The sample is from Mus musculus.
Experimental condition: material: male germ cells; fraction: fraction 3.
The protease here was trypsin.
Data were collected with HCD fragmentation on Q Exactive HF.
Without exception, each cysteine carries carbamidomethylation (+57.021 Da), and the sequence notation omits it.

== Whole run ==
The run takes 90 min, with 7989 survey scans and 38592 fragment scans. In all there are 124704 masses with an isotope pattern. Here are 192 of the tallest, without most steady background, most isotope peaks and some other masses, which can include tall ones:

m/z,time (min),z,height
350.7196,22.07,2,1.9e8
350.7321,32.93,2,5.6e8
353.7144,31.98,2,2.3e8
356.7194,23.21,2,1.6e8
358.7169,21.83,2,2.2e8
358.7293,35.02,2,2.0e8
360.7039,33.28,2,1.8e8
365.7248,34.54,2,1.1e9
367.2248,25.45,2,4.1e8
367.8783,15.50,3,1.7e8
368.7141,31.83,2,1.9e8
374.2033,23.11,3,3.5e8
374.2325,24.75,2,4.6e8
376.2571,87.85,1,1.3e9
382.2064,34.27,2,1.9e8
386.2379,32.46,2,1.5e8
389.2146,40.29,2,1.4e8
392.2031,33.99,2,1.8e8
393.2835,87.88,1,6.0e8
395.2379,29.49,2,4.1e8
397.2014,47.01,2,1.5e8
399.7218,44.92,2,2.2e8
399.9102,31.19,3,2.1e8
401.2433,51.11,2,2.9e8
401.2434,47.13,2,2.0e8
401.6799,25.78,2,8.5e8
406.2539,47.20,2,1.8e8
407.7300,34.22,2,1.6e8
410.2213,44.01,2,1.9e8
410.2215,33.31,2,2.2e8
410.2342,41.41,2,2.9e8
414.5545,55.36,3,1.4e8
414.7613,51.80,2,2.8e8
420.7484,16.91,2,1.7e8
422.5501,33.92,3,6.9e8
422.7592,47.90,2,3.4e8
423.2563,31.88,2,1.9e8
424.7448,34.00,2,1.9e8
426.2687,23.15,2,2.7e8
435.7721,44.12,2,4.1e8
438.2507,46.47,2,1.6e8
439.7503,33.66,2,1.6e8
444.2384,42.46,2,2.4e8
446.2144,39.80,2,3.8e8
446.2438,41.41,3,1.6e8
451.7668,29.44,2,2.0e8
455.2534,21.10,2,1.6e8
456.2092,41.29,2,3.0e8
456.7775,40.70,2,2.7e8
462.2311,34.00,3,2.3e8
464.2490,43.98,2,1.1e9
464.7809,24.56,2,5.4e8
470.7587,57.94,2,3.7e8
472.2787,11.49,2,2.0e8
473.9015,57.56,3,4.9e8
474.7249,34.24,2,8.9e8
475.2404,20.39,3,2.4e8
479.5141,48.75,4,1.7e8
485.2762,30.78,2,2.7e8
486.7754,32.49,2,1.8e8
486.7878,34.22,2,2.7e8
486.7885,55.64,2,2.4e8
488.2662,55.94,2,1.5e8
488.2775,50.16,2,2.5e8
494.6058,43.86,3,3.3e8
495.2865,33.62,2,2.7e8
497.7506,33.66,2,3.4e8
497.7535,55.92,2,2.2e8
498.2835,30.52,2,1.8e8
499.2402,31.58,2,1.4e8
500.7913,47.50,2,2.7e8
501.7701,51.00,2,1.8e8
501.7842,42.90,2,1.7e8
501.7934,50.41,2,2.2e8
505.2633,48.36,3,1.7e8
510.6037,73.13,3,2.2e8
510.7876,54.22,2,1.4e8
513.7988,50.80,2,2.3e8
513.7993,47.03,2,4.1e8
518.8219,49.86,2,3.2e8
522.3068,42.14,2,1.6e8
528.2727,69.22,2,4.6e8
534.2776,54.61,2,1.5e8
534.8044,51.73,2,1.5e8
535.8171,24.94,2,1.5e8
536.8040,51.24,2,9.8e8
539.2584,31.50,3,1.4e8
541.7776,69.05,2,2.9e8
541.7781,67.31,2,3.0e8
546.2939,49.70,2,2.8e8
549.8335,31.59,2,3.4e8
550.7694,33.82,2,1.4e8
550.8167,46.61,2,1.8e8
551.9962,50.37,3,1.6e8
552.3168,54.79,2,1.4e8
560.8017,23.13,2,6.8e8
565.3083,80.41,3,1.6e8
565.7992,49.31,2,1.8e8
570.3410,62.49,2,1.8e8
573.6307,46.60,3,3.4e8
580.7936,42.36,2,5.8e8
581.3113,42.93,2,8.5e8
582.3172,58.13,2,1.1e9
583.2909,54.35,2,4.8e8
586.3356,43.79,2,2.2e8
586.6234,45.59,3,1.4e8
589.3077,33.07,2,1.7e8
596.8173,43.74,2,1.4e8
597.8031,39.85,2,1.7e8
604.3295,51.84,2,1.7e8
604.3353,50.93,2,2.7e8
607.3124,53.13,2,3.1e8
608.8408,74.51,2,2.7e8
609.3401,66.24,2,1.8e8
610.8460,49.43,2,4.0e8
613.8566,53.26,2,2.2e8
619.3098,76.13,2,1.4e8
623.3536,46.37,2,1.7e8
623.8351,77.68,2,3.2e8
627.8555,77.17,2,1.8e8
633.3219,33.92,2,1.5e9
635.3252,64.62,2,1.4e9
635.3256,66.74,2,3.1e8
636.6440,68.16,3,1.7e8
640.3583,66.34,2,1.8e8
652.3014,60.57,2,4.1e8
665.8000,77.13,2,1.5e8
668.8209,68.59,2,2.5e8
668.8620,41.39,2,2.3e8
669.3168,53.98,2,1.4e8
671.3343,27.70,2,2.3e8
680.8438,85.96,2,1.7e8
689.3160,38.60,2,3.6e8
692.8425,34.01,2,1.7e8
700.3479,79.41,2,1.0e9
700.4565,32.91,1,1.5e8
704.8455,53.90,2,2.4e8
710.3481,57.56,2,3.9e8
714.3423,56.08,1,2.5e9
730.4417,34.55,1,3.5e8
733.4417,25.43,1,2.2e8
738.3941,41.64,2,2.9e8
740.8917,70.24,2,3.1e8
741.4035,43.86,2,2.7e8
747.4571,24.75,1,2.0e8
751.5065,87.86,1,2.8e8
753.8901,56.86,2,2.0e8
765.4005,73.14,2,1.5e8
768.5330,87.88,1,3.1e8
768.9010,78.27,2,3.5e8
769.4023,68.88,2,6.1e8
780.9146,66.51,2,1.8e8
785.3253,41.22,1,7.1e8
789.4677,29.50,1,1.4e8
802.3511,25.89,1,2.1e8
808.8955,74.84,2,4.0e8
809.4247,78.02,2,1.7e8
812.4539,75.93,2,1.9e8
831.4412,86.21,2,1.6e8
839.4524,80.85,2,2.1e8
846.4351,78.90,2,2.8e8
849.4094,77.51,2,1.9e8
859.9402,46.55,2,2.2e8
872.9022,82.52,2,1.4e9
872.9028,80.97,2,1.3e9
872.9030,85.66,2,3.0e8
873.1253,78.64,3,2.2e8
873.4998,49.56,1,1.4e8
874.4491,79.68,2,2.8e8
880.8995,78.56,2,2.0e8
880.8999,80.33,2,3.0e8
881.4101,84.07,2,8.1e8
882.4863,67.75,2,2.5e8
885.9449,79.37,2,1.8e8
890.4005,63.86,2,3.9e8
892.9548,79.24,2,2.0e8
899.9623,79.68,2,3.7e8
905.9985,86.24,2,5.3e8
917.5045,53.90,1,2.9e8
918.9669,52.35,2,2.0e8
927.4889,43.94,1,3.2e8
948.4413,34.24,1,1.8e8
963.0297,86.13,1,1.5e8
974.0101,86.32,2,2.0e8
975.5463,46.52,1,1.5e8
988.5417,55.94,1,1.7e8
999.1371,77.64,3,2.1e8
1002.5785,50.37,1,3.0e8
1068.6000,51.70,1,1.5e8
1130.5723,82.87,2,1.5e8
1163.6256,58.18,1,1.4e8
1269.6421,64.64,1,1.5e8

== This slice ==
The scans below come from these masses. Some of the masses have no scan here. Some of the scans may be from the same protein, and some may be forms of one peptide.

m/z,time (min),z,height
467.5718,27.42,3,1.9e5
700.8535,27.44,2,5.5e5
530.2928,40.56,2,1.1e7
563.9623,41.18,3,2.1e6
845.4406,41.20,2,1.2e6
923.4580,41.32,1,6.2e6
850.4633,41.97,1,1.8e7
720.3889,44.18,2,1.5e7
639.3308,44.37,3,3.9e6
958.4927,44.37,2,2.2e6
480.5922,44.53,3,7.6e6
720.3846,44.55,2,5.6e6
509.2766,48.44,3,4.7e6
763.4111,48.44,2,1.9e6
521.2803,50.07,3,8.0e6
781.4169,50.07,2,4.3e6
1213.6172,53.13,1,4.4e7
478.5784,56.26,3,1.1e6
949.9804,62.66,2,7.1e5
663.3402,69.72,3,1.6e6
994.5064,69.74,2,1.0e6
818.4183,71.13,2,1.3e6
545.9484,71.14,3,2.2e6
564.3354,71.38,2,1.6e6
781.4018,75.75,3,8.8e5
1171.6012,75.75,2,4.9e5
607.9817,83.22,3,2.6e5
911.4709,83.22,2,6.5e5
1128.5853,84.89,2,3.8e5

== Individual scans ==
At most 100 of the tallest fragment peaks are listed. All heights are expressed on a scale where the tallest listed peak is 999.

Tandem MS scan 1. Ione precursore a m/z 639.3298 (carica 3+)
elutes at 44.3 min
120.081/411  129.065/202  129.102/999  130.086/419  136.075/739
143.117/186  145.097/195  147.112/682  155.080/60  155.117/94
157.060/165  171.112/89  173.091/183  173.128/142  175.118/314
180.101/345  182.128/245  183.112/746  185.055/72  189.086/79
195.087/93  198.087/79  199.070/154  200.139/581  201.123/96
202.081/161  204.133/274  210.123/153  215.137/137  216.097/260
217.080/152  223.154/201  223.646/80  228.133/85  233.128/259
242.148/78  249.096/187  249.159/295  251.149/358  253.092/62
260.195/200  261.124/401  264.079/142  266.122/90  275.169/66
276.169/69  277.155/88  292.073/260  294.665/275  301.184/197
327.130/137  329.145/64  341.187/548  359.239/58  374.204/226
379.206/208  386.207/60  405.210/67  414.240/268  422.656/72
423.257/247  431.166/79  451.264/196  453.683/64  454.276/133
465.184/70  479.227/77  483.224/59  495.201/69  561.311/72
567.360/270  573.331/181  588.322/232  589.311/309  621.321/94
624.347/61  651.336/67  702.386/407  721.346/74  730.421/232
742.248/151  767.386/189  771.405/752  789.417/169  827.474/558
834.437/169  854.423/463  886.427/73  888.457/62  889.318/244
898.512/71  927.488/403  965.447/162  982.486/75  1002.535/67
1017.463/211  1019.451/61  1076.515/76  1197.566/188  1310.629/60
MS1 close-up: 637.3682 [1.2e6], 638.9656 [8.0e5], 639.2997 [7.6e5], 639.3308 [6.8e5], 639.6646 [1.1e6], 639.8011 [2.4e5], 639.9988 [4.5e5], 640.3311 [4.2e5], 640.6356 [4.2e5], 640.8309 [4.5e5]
Call: QVLQHLSQQSESQYLK
Confidence: very high
Protein: E3 ubiquitin-protein ligase HACE1 (Hace1, Q3U0D9)
Assigned peaks:
147.11  y1
260.20  y2
423.26  y3
767.39  y6
854.42  y7
982.49  y8
1197.57  y10
228.13  b2
129.10  y1-H2O
130.09  y1-NH3
621.32  y5-NH3
965.45  y8-NH3
483.22  y8-NH3²⁺
210.12  b2-H2O
451.26  b4-H2O
588.32  b5-H2O
589.31  b5-NH3
294.67  b5-H2O²⁺
702.39  b6-NH3
789.42  b7-NH3
200.14  a2
379.21  int(LQH)
405.21  int(QYL)
136.08  imm Y

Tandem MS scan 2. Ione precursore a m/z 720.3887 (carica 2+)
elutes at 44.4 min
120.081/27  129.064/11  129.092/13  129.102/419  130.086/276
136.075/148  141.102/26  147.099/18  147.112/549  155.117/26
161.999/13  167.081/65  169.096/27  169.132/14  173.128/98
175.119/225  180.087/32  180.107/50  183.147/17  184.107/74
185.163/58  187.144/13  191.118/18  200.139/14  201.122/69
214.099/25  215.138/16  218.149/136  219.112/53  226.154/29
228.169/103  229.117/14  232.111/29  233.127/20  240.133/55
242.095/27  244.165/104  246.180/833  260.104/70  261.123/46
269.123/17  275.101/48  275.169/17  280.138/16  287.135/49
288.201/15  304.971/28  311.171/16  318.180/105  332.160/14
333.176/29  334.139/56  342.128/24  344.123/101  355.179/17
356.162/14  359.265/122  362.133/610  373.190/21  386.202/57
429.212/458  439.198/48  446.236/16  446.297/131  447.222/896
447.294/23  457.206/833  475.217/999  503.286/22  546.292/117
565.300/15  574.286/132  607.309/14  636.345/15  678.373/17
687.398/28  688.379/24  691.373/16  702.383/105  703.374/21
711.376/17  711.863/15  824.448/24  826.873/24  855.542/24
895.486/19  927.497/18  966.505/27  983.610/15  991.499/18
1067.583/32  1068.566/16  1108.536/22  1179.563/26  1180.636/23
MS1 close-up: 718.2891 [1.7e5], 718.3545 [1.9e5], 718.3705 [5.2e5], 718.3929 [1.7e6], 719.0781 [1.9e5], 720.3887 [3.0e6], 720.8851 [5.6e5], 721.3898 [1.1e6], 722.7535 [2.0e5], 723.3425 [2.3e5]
Call: QMLTAAHALAVDAK
Confidence: high
Protein: Focal adhesion kinase 1 (Ptk2, P34152)
Assigned peaks:
147.11  y1
218.15  y2
333.18  y3
503.29  y5
687.40  y7
824.45  y8
895.49  y9
1067.58  y11
260.10  b2
373.19  b3
129.10  y1-H2O
130.09  y1-NH3
200.14  y2-H2O
201.12  y2-NH3
242.10  b2-H2O
355.18  b3-H2O
356.16  b3-NH3
457.21  b4-NH3
991.50  b10-NH3
232.11  a2
711.38  prec-H2O²⁺
711.86  prec-NH3²⁺
280.14  int(AAH)

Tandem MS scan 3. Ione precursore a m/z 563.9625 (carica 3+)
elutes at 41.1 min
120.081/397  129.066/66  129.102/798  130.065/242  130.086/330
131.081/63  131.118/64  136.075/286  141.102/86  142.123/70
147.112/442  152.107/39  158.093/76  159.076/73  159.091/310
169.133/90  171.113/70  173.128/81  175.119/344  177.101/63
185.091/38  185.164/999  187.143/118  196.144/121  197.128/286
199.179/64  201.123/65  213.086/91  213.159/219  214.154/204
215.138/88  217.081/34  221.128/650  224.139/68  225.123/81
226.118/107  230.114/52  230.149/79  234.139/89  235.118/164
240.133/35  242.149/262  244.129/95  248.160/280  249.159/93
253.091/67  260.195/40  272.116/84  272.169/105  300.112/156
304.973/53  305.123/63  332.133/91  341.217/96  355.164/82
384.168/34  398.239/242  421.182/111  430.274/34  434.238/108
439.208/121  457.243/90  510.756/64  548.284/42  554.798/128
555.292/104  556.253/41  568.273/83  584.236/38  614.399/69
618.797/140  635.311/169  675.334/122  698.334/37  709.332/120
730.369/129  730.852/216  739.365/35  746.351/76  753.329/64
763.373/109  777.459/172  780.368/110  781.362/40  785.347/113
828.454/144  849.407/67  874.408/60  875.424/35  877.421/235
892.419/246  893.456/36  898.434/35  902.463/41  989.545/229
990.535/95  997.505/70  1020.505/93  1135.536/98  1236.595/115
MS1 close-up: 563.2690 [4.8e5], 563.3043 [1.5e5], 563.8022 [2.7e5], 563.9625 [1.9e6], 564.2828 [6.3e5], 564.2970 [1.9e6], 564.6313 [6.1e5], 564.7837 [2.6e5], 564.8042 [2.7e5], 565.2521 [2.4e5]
Call: VIQLTDKEQSNWTK
Confidence: very high
Protein: 5'-3' exoribonuclease 1 (Xrn1, P97789)
Assigned peaks:
147.11  y1
248.16  y2
434.24  y3
548.28  y4
635.31  y5
763.37  y6
892.42  y7
1020.51  y8
510.76  y8²⁺
1135.54  y9
568.27  y9²⁺
1236.60  y10
618.80  y10²⁺
675.33  y11²⁺
739.37  y12²⁺
213.16  b2
341.22  b3
129.10  y1-H2O
130.09  y1-NH3
230.15  y2-H2O
746.35  y6-NH3
874.41  y7-H2O
730.37  y12-H2O²⁺
730.85  y12-NH3²⁺
185.16  a2
159.09  imm W
Another precursor seems to contribute: HPDYAILAAR (2+), giving y1 175.12, b2 235.12, y4 430.27, y6 614.40, y7 777.46, y9 989.55

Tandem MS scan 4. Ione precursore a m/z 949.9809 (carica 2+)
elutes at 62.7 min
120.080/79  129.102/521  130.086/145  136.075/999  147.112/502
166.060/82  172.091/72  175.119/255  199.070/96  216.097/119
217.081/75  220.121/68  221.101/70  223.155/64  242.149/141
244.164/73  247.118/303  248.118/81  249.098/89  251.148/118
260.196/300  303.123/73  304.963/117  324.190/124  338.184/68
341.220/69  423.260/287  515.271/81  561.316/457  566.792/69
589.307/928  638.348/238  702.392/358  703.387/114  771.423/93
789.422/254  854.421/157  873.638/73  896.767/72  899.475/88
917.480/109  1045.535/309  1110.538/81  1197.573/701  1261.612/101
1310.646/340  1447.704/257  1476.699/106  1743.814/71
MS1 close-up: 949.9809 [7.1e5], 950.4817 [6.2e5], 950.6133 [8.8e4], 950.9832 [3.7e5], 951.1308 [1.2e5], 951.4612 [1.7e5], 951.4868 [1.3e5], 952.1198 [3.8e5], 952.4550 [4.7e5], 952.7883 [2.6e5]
Relative to scan 1, the neutral mass is about 17.02 Da lighter. The peaks in common include that scan's y1, y2, y3, y7 and y10.
Call: [Gln->pyro-Glu]-QVLQHLSQQSESQYLK
Confidence: very high
Protein: E3 ubiquitin-protein ligase HACE1 (Hace1, Q3U0D9)
Assigned peaks:
147.11  y1
260.20  y2
423.26  y3
638.35  y5
854.42  y7
1110.54  y9
1197.57  y10
1310.65  y11
1447.70  y12
324.19  b3
589.31  b5
702.39  b6
789.42  b7
917.48  b8
1045.54  b9
566.79  b10²⁺
1261.61  b11
1476.70  b13
129.10  y1-H2O
130.09  y1-NH3
899.48  b8-H2O
561.32  a5
199.07  int(SE-H2O)
216.10  int(SQ)
217.08  int(SE)
223.16  int(HL-CO)
242.15  int(LQ)
251.15  int(HL)
338.18  int(HLS)
341.22  int(VLQ)
136.08  imm Y

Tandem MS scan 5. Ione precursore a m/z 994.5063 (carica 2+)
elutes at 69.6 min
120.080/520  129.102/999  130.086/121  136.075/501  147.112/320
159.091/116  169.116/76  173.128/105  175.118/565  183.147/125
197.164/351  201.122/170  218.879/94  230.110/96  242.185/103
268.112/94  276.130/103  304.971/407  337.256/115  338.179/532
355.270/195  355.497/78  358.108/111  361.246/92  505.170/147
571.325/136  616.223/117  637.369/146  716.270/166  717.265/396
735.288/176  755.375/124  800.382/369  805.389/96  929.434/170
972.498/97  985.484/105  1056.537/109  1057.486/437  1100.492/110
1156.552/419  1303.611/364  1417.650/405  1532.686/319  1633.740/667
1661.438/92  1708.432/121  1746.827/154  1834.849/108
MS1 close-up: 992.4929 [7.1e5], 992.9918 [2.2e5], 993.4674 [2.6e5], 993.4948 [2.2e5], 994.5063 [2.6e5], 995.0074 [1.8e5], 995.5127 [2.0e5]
Call: KLITDNFVQEGYLEYR
Confidence: very high
Protein: MAGE family member A10 (Magea10, A2AMW4)
Assigned peaks:
175.12  y1
338.18  y2
800.38  y6
929.43  y7
1057.49  y8
1156.55  y9
1303.61  y10
1417.65  y11
1532.69  y12
1633.74  y13
1746.83  y14
242.19  b2
355.27  b3
337.26  b3-H2O
985.48  prec-H2O²⁺
120.08  imm F
136.08  imm Y

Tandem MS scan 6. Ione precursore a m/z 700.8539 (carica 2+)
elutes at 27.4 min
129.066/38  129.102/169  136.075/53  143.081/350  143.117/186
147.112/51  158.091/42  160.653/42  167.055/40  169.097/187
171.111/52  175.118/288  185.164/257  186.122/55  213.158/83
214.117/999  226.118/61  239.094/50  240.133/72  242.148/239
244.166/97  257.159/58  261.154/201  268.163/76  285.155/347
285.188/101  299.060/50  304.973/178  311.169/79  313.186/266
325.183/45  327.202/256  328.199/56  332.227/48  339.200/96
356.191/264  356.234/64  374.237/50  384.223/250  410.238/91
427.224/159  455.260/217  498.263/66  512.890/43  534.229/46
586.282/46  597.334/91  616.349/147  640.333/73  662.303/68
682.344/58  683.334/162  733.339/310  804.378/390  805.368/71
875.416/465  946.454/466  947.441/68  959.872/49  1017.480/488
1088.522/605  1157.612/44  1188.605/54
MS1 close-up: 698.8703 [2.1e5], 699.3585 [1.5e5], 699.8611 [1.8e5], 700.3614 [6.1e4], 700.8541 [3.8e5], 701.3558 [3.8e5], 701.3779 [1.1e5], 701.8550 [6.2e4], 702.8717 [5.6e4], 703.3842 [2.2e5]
Call: AAAVAAAAAAQCQAR
Confidence: very high
Protein: RNA-binding E3 ubiquitin-protein ligase MEX3C (Mex3c, Q05A36)
Assigned peaks:
175.12  y1
662.30  y5
733.34  y6
804.38  y7
875.42  y8
946.45  y9
1017.48  y10
1088.52  y11
143.08  b2
214.12  b3
313.19  b4
384.22  b5
455.26  b6
597.33  b8
158.09  y1-NH3
186.12  a3
143.12  int(AV-CO)
171.11  int(AV)
242.15  int(AAV)
285.16  int(AAAA)

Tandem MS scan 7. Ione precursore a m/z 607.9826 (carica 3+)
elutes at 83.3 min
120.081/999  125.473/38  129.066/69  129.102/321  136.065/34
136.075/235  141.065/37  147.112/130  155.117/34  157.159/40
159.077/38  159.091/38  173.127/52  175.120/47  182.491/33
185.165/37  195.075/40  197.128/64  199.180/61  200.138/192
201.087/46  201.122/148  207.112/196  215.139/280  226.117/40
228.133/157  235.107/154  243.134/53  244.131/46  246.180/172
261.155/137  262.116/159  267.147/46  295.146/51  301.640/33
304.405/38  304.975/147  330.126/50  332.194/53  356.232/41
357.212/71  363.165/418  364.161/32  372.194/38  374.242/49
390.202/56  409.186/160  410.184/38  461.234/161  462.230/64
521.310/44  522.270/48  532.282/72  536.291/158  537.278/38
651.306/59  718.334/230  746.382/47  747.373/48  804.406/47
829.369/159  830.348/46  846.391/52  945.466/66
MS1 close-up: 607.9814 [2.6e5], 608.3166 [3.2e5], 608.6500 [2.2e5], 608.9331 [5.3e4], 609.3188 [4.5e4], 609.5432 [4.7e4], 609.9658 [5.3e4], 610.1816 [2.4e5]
Call: EIFFNILVQGAEEANK
Confidence: very high
Protein: Protein OS-9 (Os9, Q8K2C7)
Assigned peaks:
147.11  y1
261.16  y2
332.19  y3
461.23  y4
718.33  y7
846.39  y8
945.47  y9
243.13  b2
390.20  b3
537.28  b4
651.31  b5
129.10  y1-H2O
244.13  y2-NH3
829.37  y8-NH3
372.19  b3-H2O
746.38  b6-H2O
747.37  b6-NH3
215.14  a2
409.19  int(FFN)
522.27  int(IFFN)
120.08  imm F

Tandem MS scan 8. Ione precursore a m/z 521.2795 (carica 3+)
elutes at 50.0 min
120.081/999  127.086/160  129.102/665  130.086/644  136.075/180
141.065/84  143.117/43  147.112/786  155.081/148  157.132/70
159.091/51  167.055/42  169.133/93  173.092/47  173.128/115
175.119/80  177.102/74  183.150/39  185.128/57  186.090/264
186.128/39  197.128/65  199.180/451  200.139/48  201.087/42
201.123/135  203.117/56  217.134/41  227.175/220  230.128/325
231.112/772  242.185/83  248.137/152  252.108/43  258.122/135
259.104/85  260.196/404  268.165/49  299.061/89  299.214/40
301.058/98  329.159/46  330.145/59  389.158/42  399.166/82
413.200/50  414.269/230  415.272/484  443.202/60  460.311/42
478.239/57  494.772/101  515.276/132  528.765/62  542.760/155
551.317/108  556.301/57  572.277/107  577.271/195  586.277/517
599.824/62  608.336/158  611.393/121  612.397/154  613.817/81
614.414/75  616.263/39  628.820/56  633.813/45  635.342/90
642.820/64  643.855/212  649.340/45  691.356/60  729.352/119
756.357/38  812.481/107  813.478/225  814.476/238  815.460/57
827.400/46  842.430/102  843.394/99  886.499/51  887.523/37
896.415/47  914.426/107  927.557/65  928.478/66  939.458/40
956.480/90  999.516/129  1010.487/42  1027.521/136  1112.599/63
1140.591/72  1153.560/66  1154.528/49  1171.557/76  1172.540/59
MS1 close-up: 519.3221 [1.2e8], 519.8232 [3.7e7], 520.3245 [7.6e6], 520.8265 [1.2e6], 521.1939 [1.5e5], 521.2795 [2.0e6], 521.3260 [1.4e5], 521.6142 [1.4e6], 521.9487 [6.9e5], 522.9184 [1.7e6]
Call: QFANLNREESILK
Confidence: very high
Protein: Focal adhesion kinase 1 (Ptk2, P34152)
Assigned peaks:
147.11  y1
260.20  y2
460.31  y4
494.77  y8²⁺
551.32  y9²⁺
608.34  y10²⁺
643.86  y11²⁺
129.10  y1-H2O
130.09  y1-NH3
242.19  y2-H2O
599.82  y10-NH3²⁺
635.34  y11-NH3²⁺
258.12  b2-H2O
259.10  b2-NH3
329.16  b3-H2O
330.15  b3-NH3
443.20  b4-H2O
478.24  b8-H2O²⁺
542.76  b9-H2O²⁺
586.28  b10-H2O²⁺
642.82  b11-H2O²⁺
248.14  a2
515.28  prec-H2O³⁺
120.08  imm F

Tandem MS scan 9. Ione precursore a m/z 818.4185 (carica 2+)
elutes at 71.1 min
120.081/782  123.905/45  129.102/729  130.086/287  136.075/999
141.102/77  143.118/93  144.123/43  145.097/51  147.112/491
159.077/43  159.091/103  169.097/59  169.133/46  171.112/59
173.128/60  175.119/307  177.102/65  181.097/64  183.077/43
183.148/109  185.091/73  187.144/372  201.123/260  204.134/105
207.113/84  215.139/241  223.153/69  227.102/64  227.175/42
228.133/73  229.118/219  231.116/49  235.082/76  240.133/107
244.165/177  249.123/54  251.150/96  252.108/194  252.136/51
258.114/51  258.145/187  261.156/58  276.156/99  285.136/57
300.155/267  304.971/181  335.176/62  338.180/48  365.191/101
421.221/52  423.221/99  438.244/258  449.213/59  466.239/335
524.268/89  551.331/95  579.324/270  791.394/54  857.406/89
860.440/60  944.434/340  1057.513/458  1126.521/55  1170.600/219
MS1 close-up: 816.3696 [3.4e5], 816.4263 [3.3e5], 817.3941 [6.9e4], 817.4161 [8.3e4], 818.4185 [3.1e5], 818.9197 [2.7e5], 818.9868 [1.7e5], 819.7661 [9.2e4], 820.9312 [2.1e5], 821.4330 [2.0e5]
Call: TLNHLISGFETFEK
Confidence: very high
Protein: Endoribonuclease Dicer (Dicer1, Q8R418)
Assigned peaks:
147.11  y1
276.16  y2
423.22  y3
524.27  y4
857.41  y7
944.43  y8
1057.51  y9
1170.60  y10
215.14  b2
466.24  b4
579.32  b5
129.10  y1-H2O
130.09  y1-NH3
258.15  y2-H2O
449.21  b4-NH3
187.14  a2
438.24  a4
551.33  a5
173.13  int(IS-CO)
201.12  int(IS)
223.15  int(HL-CO)
227.18  int(LI)
228.13  int(LN)
249.12  int(TF)
251.15  int(HL)
252.11  int(NH)
365.19  int(LNH)
120.08  imm F

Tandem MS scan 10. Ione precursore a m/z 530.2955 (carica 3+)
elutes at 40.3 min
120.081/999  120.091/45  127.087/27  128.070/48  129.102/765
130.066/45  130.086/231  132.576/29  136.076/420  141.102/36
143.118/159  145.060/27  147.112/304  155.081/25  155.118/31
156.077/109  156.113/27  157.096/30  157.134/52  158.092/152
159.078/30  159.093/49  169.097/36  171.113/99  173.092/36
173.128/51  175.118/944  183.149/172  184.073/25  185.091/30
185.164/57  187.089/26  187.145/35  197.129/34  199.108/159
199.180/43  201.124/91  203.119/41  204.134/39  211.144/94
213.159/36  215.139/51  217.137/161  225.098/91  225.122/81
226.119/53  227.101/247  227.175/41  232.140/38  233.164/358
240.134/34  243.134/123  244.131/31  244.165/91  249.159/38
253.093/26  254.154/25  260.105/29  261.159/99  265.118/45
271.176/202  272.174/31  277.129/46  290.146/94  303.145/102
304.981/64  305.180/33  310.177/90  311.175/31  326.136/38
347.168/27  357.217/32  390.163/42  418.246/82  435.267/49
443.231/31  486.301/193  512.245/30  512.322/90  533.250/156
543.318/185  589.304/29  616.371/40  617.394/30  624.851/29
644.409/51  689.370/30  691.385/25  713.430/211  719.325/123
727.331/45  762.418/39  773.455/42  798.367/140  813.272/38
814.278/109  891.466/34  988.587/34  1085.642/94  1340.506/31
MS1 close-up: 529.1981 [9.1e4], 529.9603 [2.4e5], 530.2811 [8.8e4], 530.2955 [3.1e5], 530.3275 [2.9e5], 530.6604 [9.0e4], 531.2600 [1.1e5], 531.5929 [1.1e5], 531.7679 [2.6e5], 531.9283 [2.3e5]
Call: LPEYPSKEILKDR as its M+1 isotope
Confidence: very high
Protein: E3 ubiquitin-protein ligase HACE1 (Hace1, Q3U0D9)
Assigned peaks:
175.12  y1
290.15  y2
418.25  y3
644.41  y5
773.46  y6
988.59  y8
1085.64  y9
543.32  y9²⁺
624.85  y10²⁺
689.37  y11²⁺
211.14  b2
158.09  y1-NH3
183.15  a2
390.16  int(PEY)
136.08  imm Y

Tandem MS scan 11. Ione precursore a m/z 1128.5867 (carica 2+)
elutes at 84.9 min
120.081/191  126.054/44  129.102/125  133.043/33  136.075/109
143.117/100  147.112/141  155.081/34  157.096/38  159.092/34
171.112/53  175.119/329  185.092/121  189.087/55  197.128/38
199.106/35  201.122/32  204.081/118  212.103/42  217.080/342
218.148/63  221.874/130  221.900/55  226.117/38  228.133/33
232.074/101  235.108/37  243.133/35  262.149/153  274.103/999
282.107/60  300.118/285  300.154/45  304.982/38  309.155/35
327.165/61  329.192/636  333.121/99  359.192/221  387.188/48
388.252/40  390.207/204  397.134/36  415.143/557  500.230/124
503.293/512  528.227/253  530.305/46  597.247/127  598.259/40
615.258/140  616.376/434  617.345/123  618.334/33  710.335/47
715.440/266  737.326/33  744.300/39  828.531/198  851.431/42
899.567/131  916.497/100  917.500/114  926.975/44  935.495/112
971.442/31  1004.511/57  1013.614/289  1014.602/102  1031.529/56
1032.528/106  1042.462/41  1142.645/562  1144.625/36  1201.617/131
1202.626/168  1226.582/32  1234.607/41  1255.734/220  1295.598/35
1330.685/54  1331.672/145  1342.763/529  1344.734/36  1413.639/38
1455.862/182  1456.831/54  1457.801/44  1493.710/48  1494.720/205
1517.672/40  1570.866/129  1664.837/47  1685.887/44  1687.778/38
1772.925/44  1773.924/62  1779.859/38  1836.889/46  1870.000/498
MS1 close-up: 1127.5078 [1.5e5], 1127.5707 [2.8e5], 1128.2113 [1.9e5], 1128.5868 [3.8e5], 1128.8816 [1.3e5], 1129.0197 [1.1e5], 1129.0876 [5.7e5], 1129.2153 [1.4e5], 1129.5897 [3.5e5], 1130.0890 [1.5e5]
Call: SEGLPSDDLSIENALVILQSR
Confidence: very high
Protein: Cytoplasmic dynein 2 heavy chain 1 (Dync2h1, Q45VK7)
Assigned peaks:
175.12  y1
262.15  y2
390.21  y3
503.29  y4
616.38  y5
715.44  y6
828.53  y7
899.57  y8
1013.61  y9
1142.65  y10
1255.73  y11
1342.76  y12
1455.86  y13
1570.87  y14
1685.89  y15
1772.93  y16
1870.00  y17
935.50  y17²⁺
217.08  b2
274.10  b3
387.19  b4
926.98  y17-NH3²⁺
189.09  a2
359.19  a4
143.12  int(GL-CO)
157.10  int(PS-CO)
171.11  int(GL)
185.09  int(PS)
201.12  int(LS)
243.13  int(IE)
282.11  int(PSD-H2O)
300.12  int(PSD)
300.15  int(EGL)
415.14  int(PSDD)
528.23  int(PSDDL)
615.26  int(PSDDLS)
1773.92  y16+i

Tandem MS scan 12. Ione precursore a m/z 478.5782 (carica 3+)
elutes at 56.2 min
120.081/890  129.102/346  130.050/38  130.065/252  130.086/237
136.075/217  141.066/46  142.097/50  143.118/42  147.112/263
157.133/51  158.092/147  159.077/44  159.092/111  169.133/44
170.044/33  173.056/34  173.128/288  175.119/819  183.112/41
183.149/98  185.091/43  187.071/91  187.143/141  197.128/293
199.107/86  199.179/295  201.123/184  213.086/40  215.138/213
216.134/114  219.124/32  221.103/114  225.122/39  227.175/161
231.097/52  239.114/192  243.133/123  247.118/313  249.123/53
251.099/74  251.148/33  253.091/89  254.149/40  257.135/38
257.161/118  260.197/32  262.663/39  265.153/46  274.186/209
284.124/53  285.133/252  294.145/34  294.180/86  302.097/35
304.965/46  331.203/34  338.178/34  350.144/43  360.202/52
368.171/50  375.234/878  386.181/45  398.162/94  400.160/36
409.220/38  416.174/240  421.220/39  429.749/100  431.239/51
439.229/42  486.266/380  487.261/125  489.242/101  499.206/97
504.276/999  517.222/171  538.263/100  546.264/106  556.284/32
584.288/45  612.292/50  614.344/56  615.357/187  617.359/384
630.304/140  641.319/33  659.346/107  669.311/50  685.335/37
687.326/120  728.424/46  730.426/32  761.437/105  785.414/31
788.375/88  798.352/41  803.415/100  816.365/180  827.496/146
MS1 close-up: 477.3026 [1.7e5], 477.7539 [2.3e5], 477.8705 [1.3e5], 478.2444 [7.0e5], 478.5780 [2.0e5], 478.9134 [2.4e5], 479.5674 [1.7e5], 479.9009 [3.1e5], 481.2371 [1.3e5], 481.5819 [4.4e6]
Call: MFHTLGELETVR as its M+1 isotope
Confidence: very high
Protein: Leucine-rich repeat-containing protein 46 (Lrrc46, Q9DAP0)
Assigned peaks:
175.12  y1
274.19  y2
375.23  y3
504.28  y4
617.36  y5
416.17  b3
517.22  b4
630.30  b5
687.33  b6
816.37  b7
158.09  y1-NH3
257.16  y2-NH3
486.27  y4-H2O
785.41  y7-H2O
398.16  b3-H2O
499.21  b4-H2O
612.29  b5-H2O
669.31  b6-H2O
798.35  b7-H2O
788.38  a7
159.08  int(GE-CO)
173.13  int(TV-CO)
183.11  int(TV-H2O)
187.07  int(GE)
187.14  int(TL-CO)
197.13  int(TL-H2O)
201.12  int(TV)
213.09  int(ET-H2O)
215.14  int(TL)
221.10  int(HT-H2O)
225.12  int(EL-H2O)
231.10  int(ET)
239.11  int(HT)
243.13  int(EL)
285.13  int(FH)
368.17  int(FHT-H2O)
386.18  int(FHT)
409.22  int(HTLG)
120.08  imm F

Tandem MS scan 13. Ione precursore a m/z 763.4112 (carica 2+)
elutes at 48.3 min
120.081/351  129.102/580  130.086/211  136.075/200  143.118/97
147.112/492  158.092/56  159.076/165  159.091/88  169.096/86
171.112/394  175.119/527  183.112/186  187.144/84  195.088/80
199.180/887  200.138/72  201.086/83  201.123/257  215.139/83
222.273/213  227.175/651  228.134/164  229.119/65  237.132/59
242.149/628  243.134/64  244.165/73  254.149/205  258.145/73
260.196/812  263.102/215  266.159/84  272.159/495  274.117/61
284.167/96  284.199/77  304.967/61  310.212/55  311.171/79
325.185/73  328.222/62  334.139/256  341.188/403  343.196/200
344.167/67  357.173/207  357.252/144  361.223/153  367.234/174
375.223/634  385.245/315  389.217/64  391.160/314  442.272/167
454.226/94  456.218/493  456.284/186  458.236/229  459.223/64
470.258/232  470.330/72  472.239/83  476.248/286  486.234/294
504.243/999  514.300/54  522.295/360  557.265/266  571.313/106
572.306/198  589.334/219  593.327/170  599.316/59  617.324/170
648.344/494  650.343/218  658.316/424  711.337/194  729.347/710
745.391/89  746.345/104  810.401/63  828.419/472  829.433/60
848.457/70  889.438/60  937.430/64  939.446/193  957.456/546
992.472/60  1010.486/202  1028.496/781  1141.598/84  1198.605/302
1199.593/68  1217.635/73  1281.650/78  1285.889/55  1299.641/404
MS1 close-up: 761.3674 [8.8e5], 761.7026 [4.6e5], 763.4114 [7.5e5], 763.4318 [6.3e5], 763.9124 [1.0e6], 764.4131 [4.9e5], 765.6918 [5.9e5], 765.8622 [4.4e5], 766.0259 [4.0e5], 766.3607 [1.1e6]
Call: ILTGLAEVATTN[Deamidated]GHK
Confidence: very high
Protein: E3 ubiquitin-protein ligase HACE1 (Hace1, Q3U0D9)
Assigned peaks:
147.11  y1
284.17  y2
341.19  y3
456.22  y4
557.27  y5
658.32  y6
729.35  y7
828.42  y8
957.46  y9
1028.50  y10
1141.60  y11
1198.61  y12
1299.64  y13
227.18  b2
328.22  b3
385.25  b4
129.10  y1-H2O
130.09  y1-NH3
266.16  y2-H2O
711.34  y7-H2O
810.40  y8-H2O
939.45  y9-H2O
1010.49  y10-H2O
1281.65  y13-H2O
310.21  b3-H2O
367.23  b4-H2O
199.18  a2
242.15  int(GLA)
254.15  int(LTG-H2O)
272.16  int(LTG)
343.20  int(TGLA)

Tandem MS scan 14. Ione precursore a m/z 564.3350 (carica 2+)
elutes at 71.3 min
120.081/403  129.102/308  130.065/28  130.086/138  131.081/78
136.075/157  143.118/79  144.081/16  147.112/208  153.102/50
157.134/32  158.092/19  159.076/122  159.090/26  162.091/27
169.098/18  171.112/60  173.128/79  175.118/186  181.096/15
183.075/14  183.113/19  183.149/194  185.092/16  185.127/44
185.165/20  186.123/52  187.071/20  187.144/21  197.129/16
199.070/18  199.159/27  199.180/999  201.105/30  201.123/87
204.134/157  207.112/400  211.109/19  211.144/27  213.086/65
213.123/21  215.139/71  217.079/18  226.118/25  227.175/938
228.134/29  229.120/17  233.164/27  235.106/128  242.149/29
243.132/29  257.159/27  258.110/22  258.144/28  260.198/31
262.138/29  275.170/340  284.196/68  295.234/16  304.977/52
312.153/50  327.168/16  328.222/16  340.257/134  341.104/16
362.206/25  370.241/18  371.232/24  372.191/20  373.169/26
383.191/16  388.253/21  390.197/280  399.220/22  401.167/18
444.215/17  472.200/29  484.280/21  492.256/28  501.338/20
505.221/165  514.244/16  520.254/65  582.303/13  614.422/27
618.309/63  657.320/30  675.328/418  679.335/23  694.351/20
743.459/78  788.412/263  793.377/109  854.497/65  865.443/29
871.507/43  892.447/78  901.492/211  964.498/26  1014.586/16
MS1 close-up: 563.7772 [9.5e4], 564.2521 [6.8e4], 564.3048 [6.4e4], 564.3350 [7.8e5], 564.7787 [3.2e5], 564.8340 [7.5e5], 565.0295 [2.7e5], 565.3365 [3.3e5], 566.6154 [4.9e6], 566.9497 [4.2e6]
Call: ILILGLDN[Deamidated]AGK
Confidence: high
Alternative assignments: ILLLGLDN[Deamidated]AGK (very low)
The I/L forms fit the peaks equally well.
Protein: ADP-ribosylation factor-like protein 3 (Arl3, Q9WUL7) (or a close relative)
Assigned peaks, taking the likeliest candidate:
147.11  y1
204.13  y2
275.17  y3
390.20  y4
505.22  y5
618.31  y6
675.33  y7
788.41  y8
901.49  y9
1014.59  y10
227.18  b2
340.26  b3
129.10  y1-H2O
130.09  y1-NH3
186.12  y2-H2O
257.16  y3-H2O
258.14  y3-NH3
373.17  y4-NH3
657.32  y7-H2O
199.18  a2
143.12  int(LG-CO)
159.08  int(N[Deamidated]A-CO)
171.11  int(LG)
187.07  int(N[Deamidated]A)
284.20  int(ILG)
399.22  int(LGLD)
401.17  int(GLDN[Deamidated])

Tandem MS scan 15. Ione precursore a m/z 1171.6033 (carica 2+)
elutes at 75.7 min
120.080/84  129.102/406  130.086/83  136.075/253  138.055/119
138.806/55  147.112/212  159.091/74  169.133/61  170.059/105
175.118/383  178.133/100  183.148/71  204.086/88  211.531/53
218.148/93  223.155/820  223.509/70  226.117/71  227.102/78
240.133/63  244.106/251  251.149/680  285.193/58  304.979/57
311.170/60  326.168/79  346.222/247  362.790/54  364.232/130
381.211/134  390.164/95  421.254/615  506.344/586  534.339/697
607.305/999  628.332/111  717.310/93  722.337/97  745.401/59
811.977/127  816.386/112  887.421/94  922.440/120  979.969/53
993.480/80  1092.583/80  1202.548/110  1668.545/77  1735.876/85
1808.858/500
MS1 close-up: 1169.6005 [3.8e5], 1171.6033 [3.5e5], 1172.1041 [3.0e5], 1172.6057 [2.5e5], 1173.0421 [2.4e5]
Call: HILGIPVNYQDVASIDPEYAK
Confidence: very high
Protein: E3 ubiquitin-protein ligase HACE1 (Hace1, Q3U0D9)
Assigned peaks:
147.11  y1
218.15  y2
381.21  y3
607.31  y5
722.34  y6
922.44  y8
993.48  y9
1808.86  y16
251.15  b2
364.23  b3
421.25  b4
534.34  b5
1735.88  b16
129.10  y1-H2O
130.09  y1-NH3
346.22  b3-H2O
223.16  a2
506.34  a5
227.10  int(PE)
311.17  int(PVN)
326.17  int(IDP)
390.16  int(PEY)
136.08  imm Y

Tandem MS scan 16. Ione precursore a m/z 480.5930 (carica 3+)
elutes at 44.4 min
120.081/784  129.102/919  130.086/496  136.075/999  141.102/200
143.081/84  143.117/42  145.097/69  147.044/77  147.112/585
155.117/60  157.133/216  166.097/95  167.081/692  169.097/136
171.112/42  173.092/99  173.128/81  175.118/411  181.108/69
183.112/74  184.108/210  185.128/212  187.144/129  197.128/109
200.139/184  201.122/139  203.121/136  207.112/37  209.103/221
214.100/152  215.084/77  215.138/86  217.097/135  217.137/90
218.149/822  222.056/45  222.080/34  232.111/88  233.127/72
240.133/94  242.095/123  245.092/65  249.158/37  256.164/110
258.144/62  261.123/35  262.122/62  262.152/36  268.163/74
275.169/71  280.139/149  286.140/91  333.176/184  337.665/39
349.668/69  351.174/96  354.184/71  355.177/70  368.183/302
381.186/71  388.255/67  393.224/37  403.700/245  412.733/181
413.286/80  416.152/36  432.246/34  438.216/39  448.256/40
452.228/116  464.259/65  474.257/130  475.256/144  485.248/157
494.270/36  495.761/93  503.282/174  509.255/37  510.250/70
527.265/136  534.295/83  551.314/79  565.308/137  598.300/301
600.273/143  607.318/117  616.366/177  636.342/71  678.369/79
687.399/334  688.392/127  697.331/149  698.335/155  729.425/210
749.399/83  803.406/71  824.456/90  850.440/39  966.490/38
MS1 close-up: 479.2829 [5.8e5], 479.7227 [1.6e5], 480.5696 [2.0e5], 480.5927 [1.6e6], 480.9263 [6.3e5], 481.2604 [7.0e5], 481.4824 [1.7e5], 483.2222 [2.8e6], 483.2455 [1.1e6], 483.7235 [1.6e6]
Same neutral mass as scan 2, in a different charge state and at about the same time. Recurring here: that scan's y1, y2, y3, y5, y7 and y8.
Call: QMLTAAHALAVDAK
Confidence: very high
Protein: Focal adhesion kinase 1 (Ptk2, P34152)
Assigned peaks:
147.11  y1
218.15  y2
333.18  y3
432.25  y4
503.28  y5
616.37  y6
687.40  y7
824.46  y8
412.73  y8²⁺
448.26  y9²⁺
534.30  y11²⁺
129.10  y1-H2O
130.09  y1-NH3
200.14  y2-H2O
201.12  y2-NH3
475.26  y10-NH3²⁺
242.10  b2-H2O
355.18  b3-H2O
527.27  b5-H2O
598.30  b6-H2O
368.18  b7-H2O²⁺
403.70  b8-H2O²⁺
495.76  b10-H2O²⁺
232.11  a2
256.16  int(ALA)
280.14  int(AAH)
286.14  int(AVD)
351.17  int(AAHA)
381.19  int(TAAH)
393.22  int(AHAL)

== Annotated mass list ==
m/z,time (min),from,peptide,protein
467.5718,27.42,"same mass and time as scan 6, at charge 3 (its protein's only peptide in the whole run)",AAAVAAAAAAQCQAR,Mex3c (rests on one peptide)
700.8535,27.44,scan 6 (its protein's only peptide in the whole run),AAAVAAAAAAQCQAR,Mex3c (rests on one peptide)
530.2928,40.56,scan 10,LPEYPSKEILKDR as its M+1 isotope,Hace1
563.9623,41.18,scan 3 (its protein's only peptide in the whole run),VIQLTDKEQSNWTK,Xrn1 (rests on one peptide)
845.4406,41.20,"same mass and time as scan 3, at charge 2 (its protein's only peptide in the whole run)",VIQLTDKEQSNWTK,Xrn1 (rests on one peptide)
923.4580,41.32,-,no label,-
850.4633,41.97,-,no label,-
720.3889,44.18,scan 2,QMLTAAHALAVDAK,Ptk2
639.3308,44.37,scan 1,QVLQHLSQQSESQYLK,Hace1
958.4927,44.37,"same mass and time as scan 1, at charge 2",QVLQHLSQQSESQYLK,Hace1
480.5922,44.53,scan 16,QMLTAAHALAVDAK,Ptk2
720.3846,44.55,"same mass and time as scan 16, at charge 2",QMLTAAHALAVDAK,Ptk2
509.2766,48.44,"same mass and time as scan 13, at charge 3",ILTGLAEVATTN[Deamidated]GHK,Hace1
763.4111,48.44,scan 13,ILTGLAEVATTN[Deamidated]GHK,Hace1
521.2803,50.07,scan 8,QFANLNREESILK,Ptk2
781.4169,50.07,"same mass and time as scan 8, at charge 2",QFANLNREESILK,Ptk2
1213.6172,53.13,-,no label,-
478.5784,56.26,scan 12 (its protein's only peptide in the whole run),MFHTLGELETVR as its M+1 isotope,Lrrc46 (rests on one peptide)
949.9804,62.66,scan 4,[Gln->pyro-Glu]-QVLQHLSQQSESQYLK,Hace1
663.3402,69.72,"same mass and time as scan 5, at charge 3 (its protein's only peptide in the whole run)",KLITDNFVQEGYLEYR,Magea10 (rests on one peptide)
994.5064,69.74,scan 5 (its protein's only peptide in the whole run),KLITDNFVQEGYLEYR,Magea10 (rests on one peptide)
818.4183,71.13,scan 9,TLNHLISGFETFEK,Dicer1
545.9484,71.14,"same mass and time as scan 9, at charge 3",TLNHLISGFETFEK,Dicer1
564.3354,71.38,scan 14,ILILGLDN[Deamidated]AGK,Arl3 (or a close relative)
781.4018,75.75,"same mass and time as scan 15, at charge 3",HILGIPVNYQDVASIDPEYAK,Hace1
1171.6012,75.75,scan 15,HILGIPVNYQDVASIDPEYAK,Hace1
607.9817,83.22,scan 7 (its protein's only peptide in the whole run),EIFFNILVQGAEEANK,Os9 (rests on one peptide)
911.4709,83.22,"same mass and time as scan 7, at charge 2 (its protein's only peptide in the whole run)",EIFFNILVQGAEEANK,Os9 (rests on one peptide)
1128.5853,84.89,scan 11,SEGLPSDDLSIENALVILQSR,Dync2h1

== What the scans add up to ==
- Scans 1, 4, 10, 13 and 15: 4 peptides of E3 ubiquitin-protein ligase HACE1 (Hace1, Q3U0D9). These scans cover residues 275-305, 669-689 and 882-894 of its 909 residues.
- Scans 2, 8 and 16: 2 peptides of Focal adhesion kinase 1 (Ptk2, P34152). These scans cover residues 230-242 and 1019-1032 of its 1052 residues.